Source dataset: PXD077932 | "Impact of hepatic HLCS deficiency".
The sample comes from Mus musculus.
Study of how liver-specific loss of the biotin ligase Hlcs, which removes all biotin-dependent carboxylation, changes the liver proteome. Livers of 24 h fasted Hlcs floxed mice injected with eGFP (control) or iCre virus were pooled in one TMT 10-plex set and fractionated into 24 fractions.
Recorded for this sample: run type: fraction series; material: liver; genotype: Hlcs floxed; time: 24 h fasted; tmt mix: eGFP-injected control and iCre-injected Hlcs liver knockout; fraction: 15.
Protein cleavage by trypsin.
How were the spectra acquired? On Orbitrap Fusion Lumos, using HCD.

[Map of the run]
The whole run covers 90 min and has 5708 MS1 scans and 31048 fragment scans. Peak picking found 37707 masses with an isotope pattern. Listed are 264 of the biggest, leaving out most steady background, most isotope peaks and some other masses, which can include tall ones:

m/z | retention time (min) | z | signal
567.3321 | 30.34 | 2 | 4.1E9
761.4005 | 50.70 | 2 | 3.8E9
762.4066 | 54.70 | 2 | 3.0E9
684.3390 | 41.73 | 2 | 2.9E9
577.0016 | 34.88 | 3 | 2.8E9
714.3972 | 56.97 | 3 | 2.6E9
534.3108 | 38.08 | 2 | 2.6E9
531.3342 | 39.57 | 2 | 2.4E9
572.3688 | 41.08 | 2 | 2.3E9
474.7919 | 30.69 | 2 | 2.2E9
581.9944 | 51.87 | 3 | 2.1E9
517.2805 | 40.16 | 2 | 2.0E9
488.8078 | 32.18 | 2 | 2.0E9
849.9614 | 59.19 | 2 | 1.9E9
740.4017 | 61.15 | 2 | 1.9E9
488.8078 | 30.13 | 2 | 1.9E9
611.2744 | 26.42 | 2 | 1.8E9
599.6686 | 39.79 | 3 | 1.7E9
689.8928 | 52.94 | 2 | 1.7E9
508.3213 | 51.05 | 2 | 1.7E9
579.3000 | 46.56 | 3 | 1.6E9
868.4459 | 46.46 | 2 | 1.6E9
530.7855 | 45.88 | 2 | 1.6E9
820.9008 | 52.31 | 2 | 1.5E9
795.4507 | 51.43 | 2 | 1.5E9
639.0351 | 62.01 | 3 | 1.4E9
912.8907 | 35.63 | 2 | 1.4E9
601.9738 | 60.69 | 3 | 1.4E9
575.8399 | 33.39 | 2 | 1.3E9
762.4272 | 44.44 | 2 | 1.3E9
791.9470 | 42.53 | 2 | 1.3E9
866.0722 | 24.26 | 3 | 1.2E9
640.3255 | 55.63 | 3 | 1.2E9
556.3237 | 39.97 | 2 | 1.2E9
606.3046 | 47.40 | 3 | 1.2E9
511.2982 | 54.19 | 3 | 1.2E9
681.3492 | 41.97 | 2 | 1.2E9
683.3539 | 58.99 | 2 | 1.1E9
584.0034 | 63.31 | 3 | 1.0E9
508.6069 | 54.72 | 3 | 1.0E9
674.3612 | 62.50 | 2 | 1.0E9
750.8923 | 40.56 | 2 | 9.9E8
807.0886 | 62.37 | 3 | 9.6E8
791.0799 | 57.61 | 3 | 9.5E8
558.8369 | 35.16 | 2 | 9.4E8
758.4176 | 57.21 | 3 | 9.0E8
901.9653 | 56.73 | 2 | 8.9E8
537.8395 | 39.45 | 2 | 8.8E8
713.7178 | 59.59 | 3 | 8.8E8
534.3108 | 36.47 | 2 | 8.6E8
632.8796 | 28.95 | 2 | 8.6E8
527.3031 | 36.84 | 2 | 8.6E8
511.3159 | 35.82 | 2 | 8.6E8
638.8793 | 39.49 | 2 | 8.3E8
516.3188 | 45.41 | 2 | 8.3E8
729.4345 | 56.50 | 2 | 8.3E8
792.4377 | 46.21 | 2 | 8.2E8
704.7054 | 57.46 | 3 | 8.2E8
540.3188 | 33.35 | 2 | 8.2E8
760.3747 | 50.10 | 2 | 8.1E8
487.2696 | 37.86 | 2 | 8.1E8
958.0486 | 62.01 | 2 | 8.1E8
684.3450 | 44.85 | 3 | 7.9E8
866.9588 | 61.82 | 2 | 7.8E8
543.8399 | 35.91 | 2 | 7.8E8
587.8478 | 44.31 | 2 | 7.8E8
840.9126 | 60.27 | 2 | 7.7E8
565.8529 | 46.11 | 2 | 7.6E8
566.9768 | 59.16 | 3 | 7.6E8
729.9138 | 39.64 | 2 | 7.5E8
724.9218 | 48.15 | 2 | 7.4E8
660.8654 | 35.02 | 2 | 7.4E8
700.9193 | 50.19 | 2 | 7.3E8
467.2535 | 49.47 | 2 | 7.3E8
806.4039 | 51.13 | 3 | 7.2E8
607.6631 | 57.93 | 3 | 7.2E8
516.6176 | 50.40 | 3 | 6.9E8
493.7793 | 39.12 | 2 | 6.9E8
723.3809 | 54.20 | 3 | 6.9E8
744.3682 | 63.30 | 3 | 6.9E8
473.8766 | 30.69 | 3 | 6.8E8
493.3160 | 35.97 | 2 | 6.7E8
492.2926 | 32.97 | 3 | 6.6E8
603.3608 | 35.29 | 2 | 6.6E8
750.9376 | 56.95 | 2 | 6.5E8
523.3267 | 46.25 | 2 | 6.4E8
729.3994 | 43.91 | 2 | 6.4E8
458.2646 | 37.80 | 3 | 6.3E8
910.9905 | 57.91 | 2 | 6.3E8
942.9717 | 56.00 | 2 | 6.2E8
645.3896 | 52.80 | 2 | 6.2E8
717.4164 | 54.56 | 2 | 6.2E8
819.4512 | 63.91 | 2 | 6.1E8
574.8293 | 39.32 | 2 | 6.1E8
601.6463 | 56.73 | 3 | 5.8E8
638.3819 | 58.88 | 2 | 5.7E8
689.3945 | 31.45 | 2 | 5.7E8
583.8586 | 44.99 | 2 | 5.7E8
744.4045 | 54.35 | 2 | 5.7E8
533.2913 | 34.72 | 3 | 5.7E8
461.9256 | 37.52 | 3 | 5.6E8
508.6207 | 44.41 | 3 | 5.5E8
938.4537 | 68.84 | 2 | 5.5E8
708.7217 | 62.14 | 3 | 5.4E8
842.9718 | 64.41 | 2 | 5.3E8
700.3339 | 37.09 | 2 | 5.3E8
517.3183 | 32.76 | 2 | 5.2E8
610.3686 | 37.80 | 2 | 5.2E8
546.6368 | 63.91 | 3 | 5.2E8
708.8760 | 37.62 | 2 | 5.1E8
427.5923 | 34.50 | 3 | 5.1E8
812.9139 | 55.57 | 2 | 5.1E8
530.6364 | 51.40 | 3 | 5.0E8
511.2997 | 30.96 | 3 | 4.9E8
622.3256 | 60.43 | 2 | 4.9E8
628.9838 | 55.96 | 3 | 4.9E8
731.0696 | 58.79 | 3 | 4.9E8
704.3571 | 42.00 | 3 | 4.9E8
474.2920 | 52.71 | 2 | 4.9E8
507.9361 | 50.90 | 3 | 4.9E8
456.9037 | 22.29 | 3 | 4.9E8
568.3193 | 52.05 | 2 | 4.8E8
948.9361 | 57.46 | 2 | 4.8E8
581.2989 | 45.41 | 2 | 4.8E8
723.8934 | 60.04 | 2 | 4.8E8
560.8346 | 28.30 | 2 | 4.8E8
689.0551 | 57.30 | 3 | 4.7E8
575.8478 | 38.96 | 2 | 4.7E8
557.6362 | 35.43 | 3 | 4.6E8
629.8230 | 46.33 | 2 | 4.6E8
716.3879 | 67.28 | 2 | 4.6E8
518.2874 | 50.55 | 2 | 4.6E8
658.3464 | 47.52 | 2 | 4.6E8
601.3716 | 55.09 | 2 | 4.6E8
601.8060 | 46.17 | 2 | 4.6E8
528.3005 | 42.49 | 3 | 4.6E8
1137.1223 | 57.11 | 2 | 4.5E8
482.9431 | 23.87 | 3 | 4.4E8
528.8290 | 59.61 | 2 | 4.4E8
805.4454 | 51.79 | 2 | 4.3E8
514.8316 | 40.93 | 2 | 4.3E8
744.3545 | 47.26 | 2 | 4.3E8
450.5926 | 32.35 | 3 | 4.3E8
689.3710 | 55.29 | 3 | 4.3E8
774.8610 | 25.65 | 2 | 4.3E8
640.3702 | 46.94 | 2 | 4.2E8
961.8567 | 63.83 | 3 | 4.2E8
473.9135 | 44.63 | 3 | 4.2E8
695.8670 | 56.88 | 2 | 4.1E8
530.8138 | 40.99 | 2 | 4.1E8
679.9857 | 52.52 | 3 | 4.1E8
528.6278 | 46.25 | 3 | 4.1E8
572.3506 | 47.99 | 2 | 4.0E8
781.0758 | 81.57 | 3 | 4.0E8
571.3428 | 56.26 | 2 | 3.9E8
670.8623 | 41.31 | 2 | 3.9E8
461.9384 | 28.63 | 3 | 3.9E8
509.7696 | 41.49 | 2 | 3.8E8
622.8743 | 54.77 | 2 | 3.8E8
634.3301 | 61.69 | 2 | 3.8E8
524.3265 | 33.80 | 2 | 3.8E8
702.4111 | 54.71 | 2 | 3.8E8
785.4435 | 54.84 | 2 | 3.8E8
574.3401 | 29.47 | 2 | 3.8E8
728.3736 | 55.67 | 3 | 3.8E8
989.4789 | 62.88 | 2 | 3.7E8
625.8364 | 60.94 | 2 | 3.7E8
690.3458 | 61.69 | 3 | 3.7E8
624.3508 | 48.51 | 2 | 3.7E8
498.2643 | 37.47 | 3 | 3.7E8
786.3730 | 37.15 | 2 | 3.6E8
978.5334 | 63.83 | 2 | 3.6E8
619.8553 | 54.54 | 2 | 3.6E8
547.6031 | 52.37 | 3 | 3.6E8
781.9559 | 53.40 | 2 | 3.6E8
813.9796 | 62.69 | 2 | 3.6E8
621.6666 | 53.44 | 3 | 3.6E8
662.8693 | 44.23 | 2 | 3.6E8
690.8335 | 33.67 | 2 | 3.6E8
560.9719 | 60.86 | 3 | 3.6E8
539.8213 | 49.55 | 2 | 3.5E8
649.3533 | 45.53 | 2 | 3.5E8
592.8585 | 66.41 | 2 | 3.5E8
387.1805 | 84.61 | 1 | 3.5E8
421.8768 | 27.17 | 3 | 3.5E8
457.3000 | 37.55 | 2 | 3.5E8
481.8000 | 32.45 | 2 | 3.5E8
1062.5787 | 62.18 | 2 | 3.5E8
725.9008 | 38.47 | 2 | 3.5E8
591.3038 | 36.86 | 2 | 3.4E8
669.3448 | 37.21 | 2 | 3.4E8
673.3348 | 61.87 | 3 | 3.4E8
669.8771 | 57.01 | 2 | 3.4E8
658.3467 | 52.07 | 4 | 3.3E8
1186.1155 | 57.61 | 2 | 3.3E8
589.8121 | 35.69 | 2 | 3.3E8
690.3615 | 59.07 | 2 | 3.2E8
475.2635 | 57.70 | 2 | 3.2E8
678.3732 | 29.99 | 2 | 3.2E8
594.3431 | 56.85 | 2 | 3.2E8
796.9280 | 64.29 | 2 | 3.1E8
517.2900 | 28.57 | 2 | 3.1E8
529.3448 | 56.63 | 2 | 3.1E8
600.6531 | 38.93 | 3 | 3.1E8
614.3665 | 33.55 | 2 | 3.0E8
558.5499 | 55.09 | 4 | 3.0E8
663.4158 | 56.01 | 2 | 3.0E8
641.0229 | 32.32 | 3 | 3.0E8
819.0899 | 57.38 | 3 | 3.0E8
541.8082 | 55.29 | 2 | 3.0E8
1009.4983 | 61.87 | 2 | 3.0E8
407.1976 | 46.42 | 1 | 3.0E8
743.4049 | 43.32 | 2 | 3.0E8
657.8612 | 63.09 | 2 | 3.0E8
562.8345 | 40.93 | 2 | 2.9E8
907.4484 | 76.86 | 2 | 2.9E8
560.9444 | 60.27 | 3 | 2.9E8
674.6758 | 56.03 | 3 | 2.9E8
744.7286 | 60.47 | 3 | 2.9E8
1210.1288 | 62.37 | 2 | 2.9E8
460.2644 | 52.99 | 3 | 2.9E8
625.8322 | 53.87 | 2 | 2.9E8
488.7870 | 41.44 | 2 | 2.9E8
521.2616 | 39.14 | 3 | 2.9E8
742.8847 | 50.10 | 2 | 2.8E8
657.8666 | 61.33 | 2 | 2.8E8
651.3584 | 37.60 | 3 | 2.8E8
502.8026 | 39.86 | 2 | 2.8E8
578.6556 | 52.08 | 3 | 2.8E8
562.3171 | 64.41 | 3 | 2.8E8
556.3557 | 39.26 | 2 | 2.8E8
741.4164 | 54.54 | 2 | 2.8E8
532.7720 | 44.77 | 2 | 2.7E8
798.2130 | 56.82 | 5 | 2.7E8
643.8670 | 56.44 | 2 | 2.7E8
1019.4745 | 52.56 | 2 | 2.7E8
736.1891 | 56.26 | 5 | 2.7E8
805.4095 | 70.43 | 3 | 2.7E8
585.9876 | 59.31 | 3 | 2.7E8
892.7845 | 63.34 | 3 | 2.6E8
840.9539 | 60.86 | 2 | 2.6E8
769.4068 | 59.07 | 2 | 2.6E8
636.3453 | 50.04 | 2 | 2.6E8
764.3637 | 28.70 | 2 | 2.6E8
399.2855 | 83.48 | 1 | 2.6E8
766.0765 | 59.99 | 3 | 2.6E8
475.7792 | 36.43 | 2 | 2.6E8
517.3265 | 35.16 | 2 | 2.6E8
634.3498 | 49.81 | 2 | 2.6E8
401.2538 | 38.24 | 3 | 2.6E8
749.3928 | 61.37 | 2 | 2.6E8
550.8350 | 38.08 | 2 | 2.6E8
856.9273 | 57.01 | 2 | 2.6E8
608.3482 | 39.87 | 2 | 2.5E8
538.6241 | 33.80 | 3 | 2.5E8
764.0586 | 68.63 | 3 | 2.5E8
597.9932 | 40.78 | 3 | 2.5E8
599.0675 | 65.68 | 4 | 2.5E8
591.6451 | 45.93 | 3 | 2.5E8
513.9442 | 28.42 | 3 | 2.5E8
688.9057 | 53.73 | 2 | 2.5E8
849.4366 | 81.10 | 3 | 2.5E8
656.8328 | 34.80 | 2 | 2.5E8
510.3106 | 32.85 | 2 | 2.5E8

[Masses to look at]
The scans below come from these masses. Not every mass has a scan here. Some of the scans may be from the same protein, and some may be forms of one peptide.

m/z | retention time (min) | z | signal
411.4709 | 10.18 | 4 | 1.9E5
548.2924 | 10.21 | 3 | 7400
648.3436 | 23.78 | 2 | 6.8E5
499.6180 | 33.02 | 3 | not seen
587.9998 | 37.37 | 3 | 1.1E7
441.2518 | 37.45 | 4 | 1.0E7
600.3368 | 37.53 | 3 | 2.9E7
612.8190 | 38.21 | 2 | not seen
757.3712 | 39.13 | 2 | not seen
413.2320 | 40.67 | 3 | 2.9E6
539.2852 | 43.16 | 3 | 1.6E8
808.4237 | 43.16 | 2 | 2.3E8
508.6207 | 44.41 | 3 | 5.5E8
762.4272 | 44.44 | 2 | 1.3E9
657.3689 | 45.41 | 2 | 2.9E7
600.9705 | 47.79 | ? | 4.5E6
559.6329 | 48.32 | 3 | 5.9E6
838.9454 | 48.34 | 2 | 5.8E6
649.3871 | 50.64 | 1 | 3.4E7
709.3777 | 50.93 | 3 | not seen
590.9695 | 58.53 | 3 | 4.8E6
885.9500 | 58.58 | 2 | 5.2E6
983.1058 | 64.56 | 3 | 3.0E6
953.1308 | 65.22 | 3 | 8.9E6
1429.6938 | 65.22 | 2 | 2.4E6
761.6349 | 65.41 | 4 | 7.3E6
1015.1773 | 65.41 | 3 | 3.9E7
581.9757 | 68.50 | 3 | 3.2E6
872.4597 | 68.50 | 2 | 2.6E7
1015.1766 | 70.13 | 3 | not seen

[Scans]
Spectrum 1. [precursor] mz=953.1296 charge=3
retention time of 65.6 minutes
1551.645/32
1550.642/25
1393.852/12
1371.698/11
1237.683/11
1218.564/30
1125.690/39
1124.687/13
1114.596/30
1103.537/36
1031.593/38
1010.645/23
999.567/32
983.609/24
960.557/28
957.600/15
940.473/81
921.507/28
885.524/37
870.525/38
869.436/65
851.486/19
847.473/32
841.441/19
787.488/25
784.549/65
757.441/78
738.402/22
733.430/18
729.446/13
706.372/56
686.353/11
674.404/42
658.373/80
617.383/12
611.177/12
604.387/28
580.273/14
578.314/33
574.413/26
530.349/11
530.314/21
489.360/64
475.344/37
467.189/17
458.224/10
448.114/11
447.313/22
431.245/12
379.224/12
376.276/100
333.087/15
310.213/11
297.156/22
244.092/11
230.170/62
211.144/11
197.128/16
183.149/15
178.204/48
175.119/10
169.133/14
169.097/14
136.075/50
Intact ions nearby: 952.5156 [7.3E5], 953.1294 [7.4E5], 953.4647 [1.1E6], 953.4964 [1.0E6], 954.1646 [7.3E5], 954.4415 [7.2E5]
Hits:
1. (+229.16)-GYQQYAYDGC(+57.02)DYIALNEDLK(+229.16) | 0.99
Annotated peaks: 376.276 [y1], 489.360 [y2], 604.387 [y3], 733.430 [y4], 847.473 [y5], 960.557 [y6], 1031.593 [y7], 578.314 [b3], 706.372 [b4], 869.436 [b5], 940.473 [b6], 1103.537 [b7], 1218.564 [b8], 1550.642 [b11], 841.441 [a5], 333.087 [int. DGC(+57.02)], 448.114 [int. DGC(+57.02)D], 136.075 [imm Y], 230.170 [whole tag], 1551.645 [b11 13C]

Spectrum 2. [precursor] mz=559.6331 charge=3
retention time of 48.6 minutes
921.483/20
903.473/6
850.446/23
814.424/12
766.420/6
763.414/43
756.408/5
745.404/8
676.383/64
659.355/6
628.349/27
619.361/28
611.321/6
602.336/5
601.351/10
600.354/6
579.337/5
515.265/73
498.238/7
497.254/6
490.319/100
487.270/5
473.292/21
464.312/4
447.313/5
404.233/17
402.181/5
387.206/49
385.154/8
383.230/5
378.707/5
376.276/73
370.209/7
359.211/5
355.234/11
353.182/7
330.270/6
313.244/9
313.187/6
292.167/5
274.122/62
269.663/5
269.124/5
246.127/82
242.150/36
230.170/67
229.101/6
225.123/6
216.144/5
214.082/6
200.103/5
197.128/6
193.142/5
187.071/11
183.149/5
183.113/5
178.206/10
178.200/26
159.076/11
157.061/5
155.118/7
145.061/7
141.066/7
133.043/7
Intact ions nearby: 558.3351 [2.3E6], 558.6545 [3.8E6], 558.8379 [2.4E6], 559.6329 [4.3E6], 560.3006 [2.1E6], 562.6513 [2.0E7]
Hits:
1. C(+57.02)LLQIQASSGENK(+229.16) | 0.99
Annotated peaks: 376.276 [y1], 490.319 [y2], 619.361 [y3], 676.383 [y4], 763.414 [y5], 850.446 [y6], 921.483 [y7], 274.122 [b2], 387.206 [b3], 515.265 [b4], 628.349 [b5], 756.408 [b6], 473.292 [y2-NH3], 601.351 [y3-H2O], 602.336 [y3-NH3], 659.355 [y4-NH3], 745.404 [y5-H2O], 903.473 [y7-H2O], 497.254 [b4-H2O], 498.238 [b4-NH3], 611.321 [b5-NH3], 133.043 [a1], 246.127 [a2], 359.211 [a3], 487.270 [a4], 600.354 [a5], 141.066 [int. AS-H2O], 145.061 [int. SG], 159.076 [int. AS], 187.071 [int. GE], 200.103 [int. QA], 242.150 [int. LQ], 313.187 [int. IQA], 355.234 [int. LLQ], 370.209 [int. QIQ], 230.170 [whole tag]

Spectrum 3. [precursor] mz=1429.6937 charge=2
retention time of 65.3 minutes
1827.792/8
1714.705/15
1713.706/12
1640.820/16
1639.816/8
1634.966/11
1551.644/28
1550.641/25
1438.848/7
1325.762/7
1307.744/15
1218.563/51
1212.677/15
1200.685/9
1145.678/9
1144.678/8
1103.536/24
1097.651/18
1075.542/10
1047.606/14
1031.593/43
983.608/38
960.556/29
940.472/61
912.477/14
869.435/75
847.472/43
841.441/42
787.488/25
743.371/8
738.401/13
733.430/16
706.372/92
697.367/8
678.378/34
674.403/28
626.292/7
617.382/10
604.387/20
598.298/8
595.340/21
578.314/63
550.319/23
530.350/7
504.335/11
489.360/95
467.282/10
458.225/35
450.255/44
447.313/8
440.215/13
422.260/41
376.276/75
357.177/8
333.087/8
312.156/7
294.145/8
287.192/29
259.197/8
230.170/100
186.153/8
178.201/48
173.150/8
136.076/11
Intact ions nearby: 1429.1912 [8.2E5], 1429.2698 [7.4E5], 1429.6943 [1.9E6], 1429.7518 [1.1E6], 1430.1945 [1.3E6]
Hits:
1. (+229.16)-GYQQYAYDGC(+57.02)DYIALNEDLK(+229.16) via the M+1 peak | 0.99
Annotated peaks: 376.276 [y1], 489.360 [y2], 604.387 [y3], 733.430 [y4], 847.472 [y5], 960.556 [y6], 1031.593 [y7], 1144.678 [y8], 1307.744 [y9], 1639.816 [y12], 287.192 [b1], 450.255 [b2], 578.314 [b3], 706.372 [b4], 869.435 [b5], 940.472 [b6], 1103.536 [b7], 1218.563 [b8], 1550.641 [b11], 1713.706 [b12], 259.197 [a1], 422.260 [a2], 550.319 [a3], 678.378 [a4], 841.441 [a5], 912.477 [a6], 1075.542 [a7], 333.087 [int. DGC(+57.02)], 357.177 [int. LNE], 136.076 [imm Y], 230.170 [whole tag], 1145.678 [y8 13C], 1551.644 [b11 13C], 1640.820 [y12 13C], 1714.705 [b12 13C]

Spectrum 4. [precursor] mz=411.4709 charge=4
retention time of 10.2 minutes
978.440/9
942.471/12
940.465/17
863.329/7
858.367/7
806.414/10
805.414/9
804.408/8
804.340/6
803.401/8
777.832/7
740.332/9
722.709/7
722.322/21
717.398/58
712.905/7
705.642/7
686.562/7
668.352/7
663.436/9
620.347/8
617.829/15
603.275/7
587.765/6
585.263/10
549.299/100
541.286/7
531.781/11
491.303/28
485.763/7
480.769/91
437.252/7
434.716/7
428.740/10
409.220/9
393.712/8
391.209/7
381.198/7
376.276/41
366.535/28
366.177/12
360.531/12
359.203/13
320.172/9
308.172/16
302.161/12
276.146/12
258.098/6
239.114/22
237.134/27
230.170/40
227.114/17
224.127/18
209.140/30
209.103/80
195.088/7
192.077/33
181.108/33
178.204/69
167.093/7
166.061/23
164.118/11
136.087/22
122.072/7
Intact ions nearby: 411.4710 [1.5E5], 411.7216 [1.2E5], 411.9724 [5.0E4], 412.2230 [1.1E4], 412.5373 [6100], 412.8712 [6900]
Hits:
1. AHVTHHSRPEDK(+229.16) | 0.99
Annotated peaks: 376.276 [y1], 491.303 [y2], 620.347 [y3], 717.398 [y4], 359.203 [y4 2+], 437.252 [y5 2+], 480.769 [y6 2+], 549.299 [y7 2+], 366.535 [y7 3+], 617.829 [y8 2+], 668.352 [y9 2+], 393.712 [y11 4+], 209.103 [b2], 308.172 [b3], 409.220 [b4], 302.161 [y3-NH3 2+], 428.740 [y5-NH3 2+], 391.209 [b4-H2O], 181.108 [a2], 209.140 [int. HV-CO], 237.134 [int. HV], 239.114 [int. TH], 381.198 [int. HSR], 230.170 [whole tag]

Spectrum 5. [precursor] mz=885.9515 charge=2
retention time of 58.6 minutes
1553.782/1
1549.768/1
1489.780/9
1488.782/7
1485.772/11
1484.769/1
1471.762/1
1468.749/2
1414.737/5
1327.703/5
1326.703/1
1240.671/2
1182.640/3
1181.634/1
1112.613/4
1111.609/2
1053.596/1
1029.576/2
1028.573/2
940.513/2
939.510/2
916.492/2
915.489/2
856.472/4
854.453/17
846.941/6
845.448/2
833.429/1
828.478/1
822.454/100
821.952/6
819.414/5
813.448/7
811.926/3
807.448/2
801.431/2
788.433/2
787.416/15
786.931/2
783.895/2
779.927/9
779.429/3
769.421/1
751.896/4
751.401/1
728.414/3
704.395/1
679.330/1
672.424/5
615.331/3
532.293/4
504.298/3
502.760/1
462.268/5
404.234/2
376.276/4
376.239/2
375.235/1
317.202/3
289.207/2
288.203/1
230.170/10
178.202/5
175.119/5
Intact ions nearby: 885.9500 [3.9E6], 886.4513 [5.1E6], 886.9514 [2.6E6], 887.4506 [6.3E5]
Hits:
1. (+229.16)-SSQM(+15.99)LQM(+15.99)LESSLR | 0.90
Annotated peaks: 175.119 [y1], 288.203 [y2], 375.235 [y3], 462.268 [y4], 704.395 [y6], 317.202 [b1], 404.234 [b2], 532.293 [b3], 679.330 [b4], 915.489 [y8-CH4SO], 1028.573 [y9-CH4SO], 615.331 [b4-CH4SO], 728.414 [b5-CH4SO], 856.472 [b6-CH4SO], 289.207 [a1], 376.239 [a2], 504.298 [a3], 230.170 [whole tag], 916.492 [y8-CH4SO 13C]

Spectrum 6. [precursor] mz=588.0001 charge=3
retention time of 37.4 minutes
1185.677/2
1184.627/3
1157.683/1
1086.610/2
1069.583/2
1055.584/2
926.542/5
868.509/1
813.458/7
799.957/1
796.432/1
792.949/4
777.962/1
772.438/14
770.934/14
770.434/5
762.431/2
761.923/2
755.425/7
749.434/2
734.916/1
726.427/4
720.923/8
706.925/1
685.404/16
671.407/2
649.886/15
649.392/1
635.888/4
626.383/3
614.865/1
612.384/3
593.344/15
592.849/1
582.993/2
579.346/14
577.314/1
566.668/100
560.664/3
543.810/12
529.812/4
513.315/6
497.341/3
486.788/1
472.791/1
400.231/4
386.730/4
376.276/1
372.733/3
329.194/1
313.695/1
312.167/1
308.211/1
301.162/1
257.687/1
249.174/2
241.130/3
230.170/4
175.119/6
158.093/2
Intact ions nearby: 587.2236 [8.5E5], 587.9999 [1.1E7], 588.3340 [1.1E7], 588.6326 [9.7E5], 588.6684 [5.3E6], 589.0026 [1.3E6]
Hits:
1. (+229.16)-KREELSNVLAAM(+15.99)R | 0.95
Annotated peaks: 175.119 [y1], 577.314 [y5], 257.687 [b2 2+], 386.730 [b4 2+], 486.788 [b6 2+], 1086.610 [b7], 543.810 [b7 2+], 1185.677 [b8], 593.344 [b8 2+], 649.886 [b9 2+], 685.404 [b10 2+], 720.923 [b11 2+], 158.093 [y1-NH3], 329.194 [y3-CH4SO], 400.231 [y4-CH4SO], 513.315 [y5-CH4SO], 612.384 [y6-CH4SO], 726.427 [y7-CH4SO], 813.458 [y8-CH4SO], 926.542 [y9-CH4SO], 1055.584 [y10-CH4SO], 1184.627 [y11-CH4SO], 497.341 [b2-NH3], 249.174 [b2-NH3 2+], 626.383 [b3-NH3], 313.695 [b3-NH3 2+], 755.425 [b4-NH3], 868.509 [b5-NH3], 1069.583 [b7-NH3], 1157.683 [a8], 566.668 [parent-CH4SO 3+], 230.170 [whole tag]

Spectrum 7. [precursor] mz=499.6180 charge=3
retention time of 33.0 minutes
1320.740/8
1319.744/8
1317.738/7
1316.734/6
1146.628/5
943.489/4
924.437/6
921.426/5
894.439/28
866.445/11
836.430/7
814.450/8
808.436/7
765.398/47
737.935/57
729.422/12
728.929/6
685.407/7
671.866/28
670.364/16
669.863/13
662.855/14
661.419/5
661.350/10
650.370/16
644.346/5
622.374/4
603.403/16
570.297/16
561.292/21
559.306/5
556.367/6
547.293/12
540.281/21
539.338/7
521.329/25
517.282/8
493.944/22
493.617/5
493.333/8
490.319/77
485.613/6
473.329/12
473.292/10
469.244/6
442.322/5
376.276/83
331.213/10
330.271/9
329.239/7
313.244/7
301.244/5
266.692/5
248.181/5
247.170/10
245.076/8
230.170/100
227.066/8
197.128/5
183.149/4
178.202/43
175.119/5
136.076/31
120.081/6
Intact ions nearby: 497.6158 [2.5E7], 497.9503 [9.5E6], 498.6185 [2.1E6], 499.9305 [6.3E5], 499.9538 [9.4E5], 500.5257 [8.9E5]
Hits:
1. K(+229.16)YEDEINK(+229.16) | 0.95
Annotated peaks: 376.276 [y1], 490.319 [y2], 603.403 [y3], 570.297 [y7 2+], 521.329 [b2], 650.370 [b3], 765.398 [b4], 894.439 [b5], 561.292 [b7 2+], 473.292 [y2-NH3], 330.271 [a1], 493.333 [a2], 622.374 [a3], 866.445 [a5], 493.617 [parent-H2O 3+], 493.944 [parent-NH3 3+], 227.066 [int. ED-H2O], 245.076 [int. ED], 136.076 [imm Y], 230.170 [whole tag]

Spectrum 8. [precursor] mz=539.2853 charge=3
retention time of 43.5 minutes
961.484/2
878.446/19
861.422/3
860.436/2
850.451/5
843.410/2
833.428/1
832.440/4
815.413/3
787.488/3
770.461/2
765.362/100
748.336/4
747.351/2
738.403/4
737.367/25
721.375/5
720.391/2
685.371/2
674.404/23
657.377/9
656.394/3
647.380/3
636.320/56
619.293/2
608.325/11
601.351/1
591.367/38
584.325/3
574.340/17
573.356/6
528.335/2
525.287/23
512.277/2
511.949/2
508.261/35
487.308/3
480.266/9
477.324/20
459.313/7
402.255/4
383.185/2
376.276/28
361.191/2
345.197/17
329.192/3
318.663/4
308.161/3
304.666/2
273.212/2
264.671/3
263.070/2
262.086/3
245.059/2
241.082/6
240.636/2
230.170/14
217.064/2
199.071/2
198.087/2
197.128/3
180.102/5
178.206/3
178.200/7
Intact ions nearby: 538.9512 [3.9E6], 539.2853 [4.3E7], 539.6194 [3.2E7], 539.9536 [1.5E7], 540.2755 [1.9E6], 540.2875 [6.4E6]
Hits:
1. (+229.16)-DYQELM(+15.99)NTK(+229.16) | 0.99
Annotated peaks: 376.276 [y1], 477.324 [y2], 591.367 [y3], 738.403 [y4], 345.197 [b1], 508.261 [b2], 636.320 [b3], 765.362 [b4], 878.446 [b5], 459.313 [y2-H2O], 573.356 [y3-H2O], 574.340 [y3-NH3], 674.404 [y4-CH4SO], 720.391 [y4-H2O], 721.375 [y4-NH3], 361.191 [y4-NH3 2+], 787.488 [y5-CH4SO], 619.293 [b3-NH3], 747.351 [b4-H2O], 748.336 [b4-NH3], 860.436 [b5-H2O], 861.422 [b5-NH3], 961.484 [b6-CH4SO], 480.266 [a2], 608.325 [a3], 737.367 [a4], 850.451 [a5], 262.086 [int. M(+15.99)N], 230.170 [whole tag]

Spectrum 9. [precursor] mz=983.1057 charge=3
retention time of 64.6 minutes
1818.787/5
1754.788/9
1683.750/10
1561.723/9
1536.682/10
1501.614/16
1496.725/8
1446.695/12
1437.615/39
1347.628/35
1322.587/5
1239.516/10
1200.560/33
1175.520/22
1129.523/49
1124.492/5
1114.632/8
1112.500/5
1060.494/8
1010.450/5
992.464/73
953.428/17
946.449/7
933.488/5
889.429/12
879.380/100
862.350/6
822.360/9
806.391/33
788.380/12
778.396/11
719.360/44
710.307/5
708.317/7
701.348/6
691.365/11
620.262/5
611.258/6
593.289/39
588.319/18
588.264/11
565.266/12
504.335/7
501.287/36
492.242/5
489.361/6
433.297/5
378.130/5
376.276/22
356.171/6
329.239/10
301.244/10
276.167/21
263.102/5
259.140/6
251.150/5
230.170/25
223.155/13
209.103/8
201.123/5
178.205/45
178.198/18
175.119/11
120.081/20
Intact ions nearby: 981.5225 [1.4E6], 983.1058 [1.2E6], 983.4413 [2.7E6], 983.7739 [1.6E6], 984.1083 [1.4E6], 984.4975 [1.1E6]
Hits:
1. (+229.16)-VGDSMSM(+15.99)GNDFDVFAHIGNDTSETR | 0.99
Annotated peaks: 175.119 [y1], 276.167 [y2], 492.242 [y4], 593.289 [y5], 708.317 [y6], 822.360 [y7], 879.380 [y8], 992.464 [y9], 1129.523 [y10], 565.266 [y10 2+], 1200.560 [y11], 1347.628 [y12], 1446.695 [y13], 1561.723 [y14], 329.239 [b1], 501.287 [b3], 588.319 [b4], 719.360 [b5], 806.391 [b6], 953.428 [b7], 1010.450 [b8], 1124.492 [b9], 1239.516 [b10], 1501.614 [b12], 1818.787 [b15], 259.140 [y2-NH3], 862.350 [y8-NH3], 1112.500 [y10-NH3], 701.348 [b5-H2O], 788.380 [b6-H2O], 889.429 [b7-CH4SO], 946.449 [b8-CH4SO], 1060.494 [b9-CH4SO], 1175.520 [b10-CH4SO], 1322.587 [b11-CH4SO], 1437.615 [b12-CH4SO], 1536.682 [b13-CH4SO], 1683.750 [b14-CH4SO], 1754.788 [b15-CH4SO], 301.244 [a1], 691.365 [a5], 778.396 [a6], 209.103 [int. AH], 223.155 [int. HI-CO], 251.150 [int. HI], 263.102 [int. DF], 356.171 [int. FAH], 378.130 [int. DFD], 120.081 [imm F], 230.170 [whole tag]

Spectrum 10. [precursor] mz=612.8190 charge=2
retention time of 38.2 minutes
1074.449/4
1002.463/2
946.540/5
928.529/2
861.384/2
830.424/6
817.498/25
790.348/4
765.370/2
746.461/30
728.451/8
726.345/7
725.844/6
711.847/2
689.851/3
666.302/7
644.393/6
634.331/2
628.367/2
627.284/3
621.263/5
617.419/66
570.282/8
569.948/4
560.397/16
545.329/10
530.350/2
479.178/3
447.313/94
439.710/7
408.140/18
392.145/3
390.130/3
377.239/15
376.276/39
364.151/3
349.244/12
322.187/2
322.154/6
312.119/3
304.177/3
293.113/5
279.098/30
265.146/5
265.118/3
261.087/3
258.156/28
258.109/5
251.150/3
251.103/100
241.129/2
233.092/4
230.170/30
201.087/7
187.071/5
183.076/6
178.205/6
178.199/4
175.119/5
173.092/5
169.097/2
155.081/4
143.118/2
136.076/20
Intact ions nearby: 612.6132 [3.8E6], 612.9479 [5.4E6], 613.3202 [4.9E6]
Hits:
1. DYEAEGIAK(+229.16) | 0.99
Annotated peaks: 376.276 [y1], 447.313 [y2], 560.397 [y3], 617.419 [y4], 746.461 [y5], 817.498 [y6], 946.540 [y7], 279.098 [b2], 408.140 [b3], 479.178 [b4], 728.451 [y5-H2O], 928.529 [y7-H2O], 261.087 [b2-H2O], 390.130 [b3-H2O], 251.103 [a2], 173.092 [int. EA-CO], 183.076 [int. EA-H2O], 187.071 [int. EG], 201.087 [int. EA], 258.109 [int. AEG], 265.118 [int. YE-CO], 293.113 [int. YE], 364.151 [int. YEA], 136.076 [imm Y], 230.170 [whole tag]

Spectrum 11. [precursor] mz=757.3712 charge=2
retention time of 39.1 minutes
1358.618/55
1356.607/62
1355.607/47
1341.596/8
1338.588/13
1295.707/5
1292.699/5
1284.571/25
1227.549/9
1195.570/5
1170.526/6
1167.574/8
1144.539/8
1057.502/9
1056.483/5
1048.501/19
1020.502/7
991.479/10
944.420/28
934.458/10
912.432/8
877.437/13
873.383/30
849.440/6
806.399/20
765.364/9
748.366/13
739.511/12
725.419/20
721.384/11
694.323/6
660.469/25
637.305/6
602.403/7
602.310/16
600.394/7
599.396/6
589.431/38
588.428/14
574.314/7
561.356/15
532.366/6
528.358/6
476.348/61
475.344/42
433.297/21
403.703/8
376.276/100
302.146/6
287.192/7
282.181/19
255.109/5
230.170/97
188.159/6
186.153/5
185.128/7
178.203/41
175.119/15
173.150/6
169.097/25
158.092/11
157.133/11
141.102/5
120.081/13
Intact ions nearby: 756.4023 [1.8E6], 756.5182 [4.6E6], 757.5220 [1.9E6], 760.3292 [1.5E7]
Hits:
1. (+229.16)-GGGGGSFGAGGGFGSR | 0.99
Annotated peaks: 175.119 [y1], 637.305 [y7], 765.364 [y9], 912.432 [y10], 1056.483 [y12], 1170.526 [y14], 1227.549 [y15], 287.192 [b1], 602.310 [b6], 806.399 [b8], 877.437 [b9], 934.458 [b10], 991.479 [b11], 1048.501 [b12], 1195.570 [b13], 158.092 [y1-NH3], 302.146 [y3-NH3], 574.314 [a6], 849.440 [a9], 1020.502 [a12], 1167.574 [a13], 748.366 [parent-H2O 2+], 120.081 [imm F], 230.170 [whole tag]

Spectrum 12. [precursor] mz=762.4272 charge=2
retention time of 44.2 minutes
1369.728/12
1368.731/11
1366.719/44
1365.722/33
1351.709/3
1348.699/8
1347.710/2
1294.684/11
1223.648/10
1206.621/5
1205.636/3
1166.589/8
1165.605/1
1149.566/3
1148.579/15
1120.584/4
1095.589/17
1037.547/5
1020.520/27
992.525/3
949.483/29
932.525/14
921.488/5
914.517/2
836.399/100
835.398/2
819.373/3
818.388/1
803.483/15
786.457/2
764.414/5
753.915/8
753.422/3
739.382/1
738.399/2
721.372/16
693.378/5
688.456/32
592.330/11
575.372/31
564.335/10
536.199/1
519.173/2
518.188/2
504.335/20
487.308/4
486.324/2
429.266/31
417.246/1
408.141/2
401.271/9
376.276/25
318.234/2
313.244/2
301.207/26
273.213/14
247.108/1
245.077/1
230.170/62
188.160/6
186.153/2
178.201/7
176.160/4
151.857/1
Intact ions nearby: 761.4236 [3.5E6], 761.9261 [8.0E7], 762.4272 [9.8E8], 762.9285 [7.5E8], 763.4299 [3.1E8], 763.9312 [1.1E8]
Hits:
1. (+229.16)-AQYEDIAQK(+229.16) | 0.99
Annotated peaks: 376.276 [y1], 504.335 [y2], 575.372 [y3], 688.456 [y4], 803.483 [y5], 932.525 [y6], 1095.589 [y7], 1223.648 [y8], 301.207 [b1], 429.266 [b2], 592.330 [b3], 721.372 [b4], 836.399 [b5], 949.483 [b6], 1020.520 [b7], 1148.579 [b8], 486.324 [y2-H2O], 487.308 [y2-NH3], 786.457 [y5-NH3], 914.517 [y6-H2O], 1205.636 [y8-H2O], 1206.621 [y8-NH3], 818.388 [b5-H2O], 819.373 [b5-NH3], 273.213 [a1], 401.271 [a2], 564.335 [a3], 693.378 [a4], 921.488 [a6], 992.525 [a7], 1120.584 [a8], 753.422 [parent-H2O 2+], 753.915 [parent-NH3 2+], 245.077 [int. ED], 408.141 [int. YED], 536.199 [int. QYED], 230.170 [whole tag]

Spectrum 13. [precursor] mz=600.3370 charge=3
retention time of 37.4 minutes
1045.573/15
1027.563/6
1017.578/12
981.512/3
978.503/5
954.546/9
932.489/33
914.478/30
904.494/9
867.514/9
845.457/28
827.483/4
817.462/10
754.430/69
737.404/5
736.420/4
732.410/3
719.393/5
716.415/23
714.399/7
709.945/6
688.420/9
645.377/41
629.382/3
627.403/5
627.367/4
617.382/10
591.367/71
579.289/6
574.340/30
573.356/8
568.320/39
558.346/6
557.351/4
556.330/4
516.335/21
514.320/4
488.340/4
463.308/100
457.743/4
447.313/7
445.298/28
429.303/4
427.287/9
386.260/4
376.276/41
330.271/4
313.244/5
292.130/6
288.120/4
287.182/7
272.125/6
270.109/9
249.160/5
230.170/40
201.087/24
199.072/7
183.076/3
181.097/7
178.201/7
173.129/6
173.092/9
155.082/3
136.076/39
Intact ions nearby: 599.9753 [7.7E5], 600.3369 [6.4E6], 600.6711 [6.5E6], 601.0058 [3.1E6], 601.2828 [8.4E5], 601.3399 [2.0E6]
Hits:
1. SK(+229.16)AEAESLYQSK(+229.16) | 0.99
Annotated peaks: 376.276 [y1], 463.308 [y2], 591.367 [y3], 754.430 [y4], 867.514 [y5], 954.546 [y6], 445.298 [b2], 516.335 [b3], 645.377 [b4], 716.415 [b5], 845.457 [b6], 932.489 [b7], 1045.573 [b8], 573.356 [y3-H2O], 574.340 [y3-NH3], 287.182 [y3-H2O 2+], 736.420 [y4-H2O], 737.404 [y4-NH3], 427.287 [b2-H2O], 627.367 [b4-H2O], 914.478 [b7-H2O], 457.743 [b7-H2O 2+], 1027.563 [b8-H2O], 488.340 [a3], 617.382 [a4], 688.420 [a5], 817.462 [a6], 904.494 [a7], 1017.578 [a8], 173.092 [int. AE-CO], 183.076 [int. AE-H2O], 201.087 [int. AE], 270.109 [int. AES-H2O], 272.125 [int. AEA], 288.120 [int. AES], 292.130 [int. YQ], 429.303 [int. K(+229.16)A], 558.346 [int. K(+229.16)AE], 629.382 [int. K(+229.16)AEA], 136.076 [imm Y], 230.170 [whole tag]

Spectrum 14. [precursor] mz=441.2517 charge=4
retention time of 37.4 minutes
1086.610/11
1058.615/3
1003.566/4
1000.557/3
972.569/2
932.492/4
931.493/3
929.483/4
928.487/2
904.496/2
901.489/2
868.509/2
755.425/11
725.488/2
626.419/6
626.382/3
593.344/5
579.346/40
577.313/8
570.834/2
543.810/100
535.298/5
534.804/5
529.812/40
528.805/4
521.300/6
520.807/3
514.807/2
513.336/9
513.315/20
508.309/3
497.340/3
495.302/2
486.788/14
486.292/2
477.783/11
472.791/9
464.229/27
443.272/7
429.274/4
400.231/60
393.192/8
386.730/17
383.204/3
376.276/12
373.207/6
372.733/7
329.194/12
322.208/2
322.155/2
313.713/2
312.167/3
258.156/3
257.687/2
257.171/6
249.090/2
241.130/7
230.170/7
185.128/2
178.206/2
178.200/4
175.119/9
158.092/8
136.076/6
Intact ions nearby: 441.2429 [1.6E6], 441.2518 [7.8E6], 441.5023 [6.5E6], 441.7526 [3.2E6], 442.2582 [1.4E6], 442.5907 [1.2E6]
Same neutral mass as scan 6, in a different charge state and at about the same time. Shared peaks include that scan's b2 2+, b4 2+, b6 2+, b7, b7 2+, b8 2+, y1 and y5.
Hits:
1. (+229.16)-KREELSNVLAAM(+15.99)R | 0.95
Annotated peaks: 175.119 [y1], 322.155 [y2], 393.192 [y3], 464.229 [y4], 577.313 [y5], 257.687 [b2 2+], 322.208 [b3 2+], 386.730 [b4 2+], 258.156 [b4 3+], 443.272 [b5 2+], 972.569 [b6], 486.788 [b6 2+], 1086.610 [b7], 543.810 [b7 2+], 593.344 [b8 2+], 158.092 [y1-NH3], 329.194 [y3-CH4SO], 400.231 [y4-CH4SO], 513.315 [y5-CH4SO], 497.340 [b2-NH3], 626.382 [b3-NH3], 755.425 [b4-NH3], 868.509 [b5-NH3], 477.783 [b6-H2O 2+], 534.804 [b7-H2O 2+], 535.298 [b7-NH3 2+], 1058.615 [a7], 185.128 [int. LA], 230.170 [whole tag]

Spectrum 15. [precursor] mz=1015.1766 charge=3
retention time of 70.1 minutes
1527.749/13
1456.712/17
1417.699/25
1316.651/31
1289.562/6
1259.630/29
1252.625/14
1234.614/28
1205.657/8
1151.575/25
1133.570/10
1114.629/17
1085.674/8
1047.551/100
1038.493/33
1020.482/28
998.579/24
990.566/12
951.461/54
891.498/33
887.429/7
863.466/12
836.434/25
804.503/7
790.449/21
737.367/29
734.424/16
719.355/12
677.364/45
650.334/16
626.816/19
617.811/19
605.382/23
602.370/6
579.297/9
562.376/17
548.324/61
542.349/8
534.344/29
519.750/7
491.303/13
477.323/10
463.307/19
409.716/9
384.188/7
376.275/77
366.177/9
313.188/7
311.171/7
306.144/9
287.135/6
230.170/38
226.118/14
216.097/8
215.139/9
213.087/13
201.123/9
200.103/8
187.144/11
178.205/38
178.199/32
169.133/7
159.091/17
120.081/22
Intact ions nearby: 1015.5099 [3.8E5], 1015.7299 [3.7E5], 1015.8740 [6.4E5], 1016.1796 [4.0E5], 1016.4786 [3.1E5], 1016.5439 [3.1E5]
Hits:
1. (+229.16)-GYEASVDSLTFGAVTGPDPSEEAGTK(+229.16) | 0.99
Annotated peaks: 376.275 [y1], 477.323 [y2], 534.344 [y3], 605.382 [y4], 734.424 [y5], 863.466 [y6], 1047.551 [y8], 1259.630 [y10], 1316.651 [y11], 1417.699 [y12], 579.297 [b3], 650.334 [b4], 737.367 [b5], 836.434 [b6], 951.461 [b7], 1038.493 [b8], 1151.575 [b9], 1252.625 [b10], 1456.712 [b12], 1527.749 [b13], 719.355 [b5-H2O], 1020.482 [b8-H2O], 1133.570 [b9-H2O], 1234.614 [b10-H2O], 187.144 [int. LT-CO], 201.123 [int. SL], 213.087 [int. PD], 215.139 [int. LT], 306.144 [int. TFG], 120.081 [imm F], 230.170 [whole tag]

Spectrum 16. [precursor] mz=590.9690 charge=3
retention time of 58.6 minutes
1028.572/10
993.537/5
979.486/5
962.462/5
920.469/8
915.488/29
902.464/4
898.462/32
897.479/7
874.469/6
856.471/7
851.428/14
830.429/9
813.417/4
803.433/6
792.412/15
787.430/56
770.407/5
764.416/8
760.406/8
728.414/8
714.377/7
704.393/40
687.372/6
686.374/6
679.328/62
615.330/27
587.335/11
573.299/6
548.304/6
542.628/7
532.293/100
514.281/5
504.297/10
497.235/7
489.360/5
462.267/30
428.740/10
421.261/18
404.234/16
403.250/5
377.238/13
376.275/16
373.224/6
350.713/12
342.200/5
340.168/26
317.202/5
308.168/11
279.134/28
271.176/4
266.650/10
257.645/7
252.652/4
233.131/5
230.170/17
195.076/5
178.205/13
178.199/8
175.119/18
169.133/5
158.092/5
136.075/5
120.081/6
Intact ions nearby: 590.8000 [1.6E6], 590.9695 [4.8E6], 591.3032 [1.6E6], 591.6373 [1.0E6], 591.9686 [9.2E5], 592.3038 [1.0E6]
Same neutral mass as scan 5, in a different charge state and at about the same time. Shared peaks include scan 5's b1, b2, b3, b4, y1, y4 and y6.
Hits:
1. (+229.16)-SSQM(+15.99)LQM(+15.99)LESSLR | 0.99
Annotated peaks: 175.119 [y1], 462.267 [y4], 704.393 [y6], 851.428 [y7], 979.486 [y8], 317.202 [b1], 404.234 [b2], 532.293 [b3], 679.328 [b4], 792.412 [b5], 920.469 [b6], 158.092 [y1-NH3], 271.176 [y2-NH3], 573.299 [y5-H2O], 687.372 [y6-NH3], 787.430 [y7-CH4SO], 915.488 [y8-CH4SO], 962.462 [y8-NH3], 1028.572 [y9-CH4SO], 514.281 [b3-H2O], 615.330 [b4-CH4SO], 728.414 [b5-CH4SO], 856.471 [b6-CH4SO], 902.464 [b6-H2O], 504.297 [a3], 764.416 [a5], 230.170 [whole tag]

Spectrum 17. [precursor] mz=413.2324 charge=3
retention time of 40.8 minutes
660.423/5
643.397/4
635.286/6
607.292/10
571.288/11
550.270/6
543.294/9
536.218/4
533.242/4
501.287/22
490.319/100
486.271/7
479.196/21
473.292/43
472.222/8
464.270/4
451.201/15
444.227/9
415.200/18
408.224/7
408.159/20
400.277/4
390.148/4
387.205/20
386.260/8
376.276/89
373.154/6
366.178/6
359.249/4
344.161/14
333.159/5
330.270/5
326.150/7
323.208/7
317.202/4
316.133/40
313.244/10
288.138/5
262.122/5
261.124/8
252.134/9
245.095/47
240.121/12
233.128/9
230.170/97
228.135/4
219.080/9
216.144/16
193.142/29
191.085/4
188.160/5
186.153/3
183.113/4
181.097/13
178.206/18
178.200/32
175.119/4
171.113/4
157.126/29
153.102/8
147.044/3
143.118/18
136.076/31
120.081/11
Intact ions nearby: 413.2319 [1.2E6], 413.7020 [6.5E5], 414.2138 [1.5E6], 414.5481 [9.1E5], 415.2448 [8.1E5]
Hits:
1. YPM(+15.99)AVGLNK(+229.16) | 0.99
Annotated peaks: 376.276 [y1], 490.319 [y2], 660.423 [y4], 261.124 [b2], 408.159 [b3], 479.196 [b4], 635.286 [b6], 359.249 [y1-NH3], 473.292 [y2-NH3], 643.397 [y4-NH3], 344.161 [b3-CH4SO], 390.148 [b3-H2O], 415.200 [b4-CH4SO], 571.288 [b6-CH4SO], 233.128 [a2], 451.201 [a4], 607.292 [a6], 228.135 [int. AVG], 316.133 [int. PM(+15.99)A], 472.222 [int. PM(+15.99)AVG], 136.076 [imm Y], 230.170 [whole tag]

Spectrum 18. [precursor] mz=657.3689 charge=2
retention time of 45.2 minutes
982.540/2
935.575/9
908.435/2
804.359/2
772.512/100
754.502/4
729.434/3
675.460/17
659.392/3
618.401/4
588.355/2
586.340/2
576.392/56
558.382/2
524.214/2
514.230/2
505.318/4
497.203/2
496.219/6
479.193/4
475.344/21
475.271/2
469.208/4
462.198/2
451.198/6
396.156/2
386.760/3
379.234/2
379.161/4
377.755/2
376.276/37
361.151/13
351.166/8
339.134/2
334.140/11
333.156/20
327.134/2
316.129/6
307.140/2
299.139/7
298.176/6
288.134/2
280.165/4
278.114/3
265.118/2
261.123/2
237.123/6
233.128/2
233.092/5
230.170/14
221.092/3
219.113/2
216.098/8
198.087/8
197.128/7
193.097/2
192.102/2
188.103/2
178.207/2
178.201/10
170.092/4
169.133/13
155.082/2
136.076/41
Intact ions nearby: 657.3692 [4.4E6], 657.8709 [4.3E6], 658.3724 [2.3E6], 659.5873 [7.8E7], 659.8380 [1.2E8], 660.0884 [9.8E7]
Hits:
1. GGTYYPVTVK(+229.16) | 0.99
Annotated peaks: 376.276 [y1], 475.344 [y2], 576.392 [y3], 675.460 [y4], 772.512 [y5], 386.760 [y5 2+], 935.575 [y6], 216.098 [b3], 379.161 [b4], 558.382 [y3-H2O], 754.502 [y5-H2O], 377.755 [y5-H2O 2+], 198.087 [b3-H2O], 361.151 [b4-H2O], 524.214 [b5-H2O], 188.103 [a3], 351.166 [a4], 169.133 [int. PV-CO], 197.128 [int. PV], 233.128 [int. YP-CO], 237.123 [int. TY-CO], 261.123 [int. YP], 265.118 [int. TY], 280.165 [int. PVT-H2O], 298.176 [int. PVT], 299.139 [int. YY-CO], 327.134 [int. YY], 136.076 [imm Y], 230.170 [whole tag]

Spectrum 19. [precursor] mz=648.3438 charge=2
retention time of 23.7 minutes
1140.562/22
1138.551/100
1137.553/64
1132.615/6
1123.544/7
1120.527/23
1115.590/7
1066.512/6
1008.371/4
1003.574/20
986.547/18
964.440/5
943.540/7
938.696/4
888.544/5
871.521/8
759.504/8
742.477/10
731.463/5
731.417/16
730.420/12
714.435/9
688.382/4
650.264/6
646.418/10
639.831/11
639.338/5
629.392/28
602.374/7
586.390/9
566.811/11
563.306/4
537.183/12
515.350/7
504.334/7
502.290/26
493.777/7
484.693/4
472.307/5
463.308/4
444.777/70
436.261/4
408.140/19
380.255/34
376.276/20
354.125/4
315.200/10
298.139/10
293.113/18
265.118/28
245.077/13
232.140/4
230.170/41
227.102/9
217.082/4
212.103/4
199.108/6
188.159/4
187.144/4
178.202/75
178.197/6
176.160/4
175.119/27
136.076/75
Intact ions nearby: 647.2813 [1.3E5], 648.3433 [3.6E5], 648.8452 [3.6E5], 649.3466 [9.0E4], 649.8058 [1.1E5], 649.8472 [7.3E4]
Hits:
1. YEDEINK(+229.16)R | 0.99
Annotated peaks: 175.119 [y1], 646.418 [y3], 759.504 [y4], 380.255 [y4 2+], 888.544 [y5], 444.777 [y5 2+], 1003.574 [y6], 502.290 [y6 2+], 1132.615 [y7], 566.811 [y7 2+], 293.113 [b2], 408.140 [b3], 537.183 [b4], 650.264 [b5], 515.350 [y2-NH3], 629.392 [y3-NH3], 742.477 [y4-NH3], 871.521 [y5-NH3], 436.261 [y5-NH3 2+], 986.547 [y6-NH3], 493.777 [y6-NH3 2+], 1115.590 [y7-NH3], 265.118 [a2], 639.338 [parent-H2O 2+], 639.831 [parent-NH3 2+], 217.082 [int. ED-CO], 245.077 [int. ED], 472.307 [int. NK(+229.16)], 714.435 [int. EINK(+229.16)], 136.076 [imm Y], 230.170 [whole tag]

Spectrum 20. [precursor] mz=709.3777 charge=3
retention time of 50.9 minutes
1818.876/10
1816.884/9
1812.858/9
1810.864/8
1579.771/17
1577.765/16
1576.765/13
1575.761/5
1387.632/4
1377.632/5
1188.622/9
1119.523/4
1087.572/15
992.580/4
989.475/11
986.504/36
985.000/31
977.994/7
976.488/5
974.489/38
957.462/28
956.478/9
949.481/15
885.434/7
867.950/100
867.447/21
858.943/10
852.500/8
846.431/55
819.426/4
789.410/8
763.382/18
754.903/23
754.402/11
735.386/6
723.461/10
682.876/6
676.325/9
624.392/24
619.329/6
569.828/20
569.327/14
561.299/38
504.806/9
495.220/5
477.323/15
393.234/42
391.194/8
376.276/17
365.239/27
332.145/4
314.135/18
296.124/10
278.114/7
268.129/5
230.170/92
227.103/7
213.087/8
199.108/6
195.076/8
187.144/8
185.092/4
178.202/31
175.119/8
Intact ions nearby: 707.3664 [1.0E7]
Hits:
1. (+229.16)-YPEGSPEEREVFTK(+229.16) | 0.99
Annotated peaks: 376.276 [y1], 477.323 [y2], 624.392 [y3], 723.461 [y4], 852.500 [y5], 504.806 [y6 2+], 569.327 [y7 2+], 754.402 [y11 2+], 867.447 [y13 2+], 393.234 [b1], 619.329 [b3], 763.382 [b5], 989.475 [b7], 858.943 [y13-NH3 2+], 365.239 [a1], 735.386 [a5], 296.124 [int. SPE-H2O], 314.135 [int. SPE], 230.170 [whole tag]

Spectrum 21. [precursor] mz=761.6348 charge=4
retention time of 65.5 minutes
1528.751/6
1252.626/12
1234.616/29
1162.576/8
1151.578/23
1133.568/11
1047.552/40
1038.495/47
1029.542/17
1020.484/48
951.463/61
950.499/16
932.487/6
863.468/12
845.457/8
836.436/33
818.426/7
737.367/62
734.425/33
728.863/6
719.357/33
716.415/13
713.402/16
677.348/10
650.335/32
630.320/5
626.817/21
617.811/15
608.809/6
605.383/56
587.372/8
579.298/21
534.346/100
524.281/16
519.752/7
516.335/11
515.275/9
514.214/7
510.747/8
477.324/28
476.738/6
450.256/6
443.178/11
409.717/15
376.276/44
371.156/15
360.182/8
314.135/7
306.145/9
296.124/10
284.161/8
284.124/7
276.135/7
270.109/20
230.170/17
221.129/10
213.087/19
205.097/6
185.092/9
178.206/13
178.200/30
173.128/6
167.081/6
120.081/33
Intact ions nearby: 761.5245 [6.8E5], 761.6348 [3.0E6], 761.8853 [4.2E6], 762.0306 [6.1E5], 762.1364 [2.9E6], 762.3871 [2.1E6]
Same neutral mass as scan 15, in a different charge state, but 5 min earlier. Shared peaks include scan 15's b10, y1, y2, y3, y4, y5, y6 and y8.
Hits:
1. (+229.16)-GYEASVDSLTFGAVTGPDPSEEAGTK(+229.16) | 0.99
Annotated peaks: 376.276 [y1], 477.324 [y2], 534.346 [y3], 605.383 [y4], 734.425 [y5], 863.468 [y6], 950.499 [y7], 1047.552 [y8], 524.281 [y8 2+], 1162.576 [y9], 630.320 [y10 2+], 450.256 [b2], 579.298 [b3], 650.335 [b4], 737.367 [b5], 836.436 [b6], 951.463 [b7], 1038.495 [b8], 1151.578 [b9], 1252.626 [b10], 516.335 [y3-H2O], 587.372 [y4-H2O], 716.415 [y5-H2O], 845.457 [y6-H2O], 932.487 [y7-H2O], 1029.542 [y8-H2O], 515.275 [y8-H2O 2+], 719.357 [b5-H2O], 818.426 [b6-H2O], 1020.484 [b8-H2O], 1133.568 [b9-H2O], 1234.616 [b10-H2O], 167.081 [int. PS-H2O], 185.092 [int. PS], 205.097 [int. FG], 213.087 [int. PD], 270.109 [int. GPD], 276.135 [int. FGA], 296.124 [int. PSE-H2O], 306.145 [int. TFG], 314.135 [int. PSE], 371.156 [int. TGPD], 443.178 [int. PSEE], 514.214 [int. PSEEA], 120.081 [imm F], 230.170 [whole tag]

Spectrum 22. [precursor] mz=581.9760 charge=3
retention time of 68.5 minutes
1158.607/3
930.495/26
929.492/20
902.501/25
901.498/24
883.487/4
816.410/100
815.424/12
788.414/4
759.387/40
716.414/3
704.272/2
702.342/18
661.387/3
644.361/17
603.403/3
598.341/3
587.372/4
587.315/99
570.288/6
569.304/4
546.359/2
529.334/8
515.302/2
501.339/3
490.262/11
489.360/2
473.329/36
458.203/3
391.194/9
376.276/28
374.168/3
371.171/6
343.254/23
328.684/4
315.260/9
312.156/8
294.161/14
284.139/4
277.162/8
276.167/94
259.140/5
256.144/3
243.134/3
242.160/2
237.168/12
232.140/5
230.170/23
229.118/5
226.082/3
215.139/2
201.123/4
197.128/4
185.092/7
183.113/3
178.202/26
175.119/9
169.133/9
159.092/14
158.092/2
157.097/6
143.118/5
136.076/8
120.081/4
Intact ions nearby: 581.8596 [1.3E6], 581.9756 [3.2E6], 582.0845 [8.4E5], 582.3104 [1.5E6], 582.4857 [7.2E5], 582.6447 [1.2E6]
Hits:
1. (+229.16)-LWDDGIIDPVDTR | 0.99
Annotated peaks: 175.119 [y1], 276.167 [y2], 391.194 [y3], 490.262 [y4], 587.315 [y5], 294.161 [y5 2+], 702.342 [y6], 815.424 [y7], 343.254 [b1], 529.334 [b2], 644.361 [b3], 759.387 [b4], 816.410 [b5], 929.492 [b6], 158.092 [y1-NH3], 259.140 [y2-NH3], 374.168 [y3-NH3], 569.304 [y5-H2O], 570.288 [y5-NH3], 315.260 [a1], 501.339 [a2], 788.414 [a5], 901.498 [a6], 169.133 [int. PV-CO], 197.128 [int. PV], 201.123 [int. ID-CO], 229.118 [int. ID], 312.156 [int. DPV], 159.092 [imm W], 230.170 [whole tag], 902.501 [a6 13C]

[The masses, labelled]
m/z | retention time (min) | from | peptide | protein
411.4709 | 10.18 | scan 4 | AHVTHHSRPEDK(+229.16) | H2-K1
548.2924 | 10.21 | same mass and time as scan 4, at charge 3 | AHVTHHSRPEDK(+229.16) | H2-K1
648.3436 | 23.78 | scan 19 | YEDEINK(+229.16)R | KRT1 of Homo sapiens (or a close relative), a contaminant
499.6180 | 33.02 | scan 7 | K(+229.16)YEDEINK(+229.16) | KRT1 of Homo sapiens (or a close relative), a contaminant
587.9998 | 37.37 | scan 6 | (+229.16)-KREELSNVLAAM(+15.99)R | Rpl36
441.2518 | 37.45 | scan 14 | (+229.16)-KREELSNVLAAM(+15.99)R | Rpl36
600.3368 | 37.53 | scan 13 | SK(+229.16)AEAESLYQSK(+229.16) | KRT1 of Homo sapiens (or a close relative), a contaminant
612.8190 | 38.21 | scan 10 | DYEAEGIAK(+229.16) | Mccc2
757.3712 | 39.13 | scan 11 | (+229.16)-GGGGGSFGAGGGFGSR | KRT1 of Homo sapiens (or a close relative), a contaminant
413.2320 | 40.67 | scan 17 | YPM(+15.99)AVGLNK(+229.16) | Rpl36
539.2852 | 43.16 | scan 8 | (+229.16)-DYQELM(+15.99)NTK(+229.16) | KRT1 of Homo sapiens (or a close relative), a contaminant
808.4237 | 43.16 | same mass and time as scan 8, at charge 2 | (+229.16)-DYQELM(+15.99)NTK(+229.16) | KRT1 of Homo sapiens (or a close relative), a contaminant
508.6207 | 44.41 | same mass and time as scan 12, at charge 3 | (+229.16)-AQYEDIAQK(+229.16) | KRT1 of Homo sapiens (or a close relative), a contaminant
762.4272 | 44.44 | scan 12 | (+229.16)-AQYEDIAQK(+229.16) | KRT1 of Homo sapiens (or a close relative), a contaminant
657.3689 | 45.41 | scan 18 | GGTYYPVTVK(+229.16) | Mccc2
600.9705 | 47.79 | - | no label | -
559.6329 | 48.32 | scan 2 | C(+57.02)LLQIQASSGENK(+229.16) | Slc25a20
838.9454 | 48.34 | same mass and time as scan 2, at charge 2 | C(+57.02)LLQIQASSGENK(+229.16) | Slc25a20
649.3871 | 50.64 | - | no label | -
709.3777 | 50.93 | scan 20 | (+229.16)-YPEGSPEEREVFTK(+229.16) | Tgm2
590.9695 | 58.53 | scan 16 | (+229.16)-SSQM(+15.99)LQM(+15.99)LESSLR | Gm4952
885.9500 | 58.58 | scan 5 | (+229.16)-SSQM(+15.99)LQM(+15.99)LESSLR | Gm4952
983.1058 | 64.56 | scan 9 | (+229.16)-VGDSMSM(+15.99)GNDFDVFAHIGNDTSETR | Tgm2
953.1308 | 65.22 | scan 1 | (+229.16)-GYQQYAYDGC(+57.02)DYIALNEDLK(+229.16) | H2-K1
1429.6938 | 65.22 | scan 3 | (+229.16)-GYQQYAYDGC(+57.02)DYIALNEDLK(+229.16) via the M+1 peak | H2-K1
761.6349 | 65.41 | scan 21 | (+229.16)-GYEASVDSLTFGAVTGPDPSEEAGTK(+229.16) | Tgm2
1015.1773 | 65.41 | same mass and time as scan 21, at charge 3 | (+229.16)-GYEASVDSLTFGAVTGPDPSEEAGTK(+229.16) | Tgm2
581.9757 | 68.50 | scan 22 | (+229.16)-LWDDGIIDPVDTR | Mccc2
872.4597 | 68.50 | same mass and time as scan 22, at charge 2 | (+229.16)-LWDDGIIDPVDTR | Mccc2
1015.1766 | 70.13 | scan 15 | (+229.16)-GYEASVDSLTFGAVTGPDPSEEAGTK(+229.16) | Tgm2

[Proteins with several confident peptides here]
- Scans 1, 3 and 4: 2 peptides of H-2 class I histocompatibility antigen, K-B alpha chain (H2-K1, P01901). These scans cover residues 133-152 and 208-219 of its 369 residues.
- Scans 6, 14 and 17: 2 peptides of Large ribosomal subunit protein eL36 (Rpl36, P47964). These scans cover residues 5-13 and 86-98 of its 105 residues.
- Scans 7, 8, 11, 12, 13 and 19: 6 peptides of Keratin, type II cytoskeletal 1 (KRT1, P04264, Homo sapiens), a common contaminant. These scans cover residues 50-65, 269-277, 356-376 and 464-472 of its 644 residues. 2 of the peptides could also come from a close relative.
- Scans 9, 15, 20 and 21: 3 peptides of Protein-glutamine gamma-glutamyltransferase 2 (Tgm2, P21981). These scans cover residues 49-74, 445-458 and 479-503 of its 686 residues.
- Scans 10, 18 and 22: 3 peptides of Methylcrotonoyl-CoA carboxylase beta chain, mitochondrial (Mccc2, Q3ULD5). These scans cover residues 142-151, 412-420 and 526-538 of its 563 residues.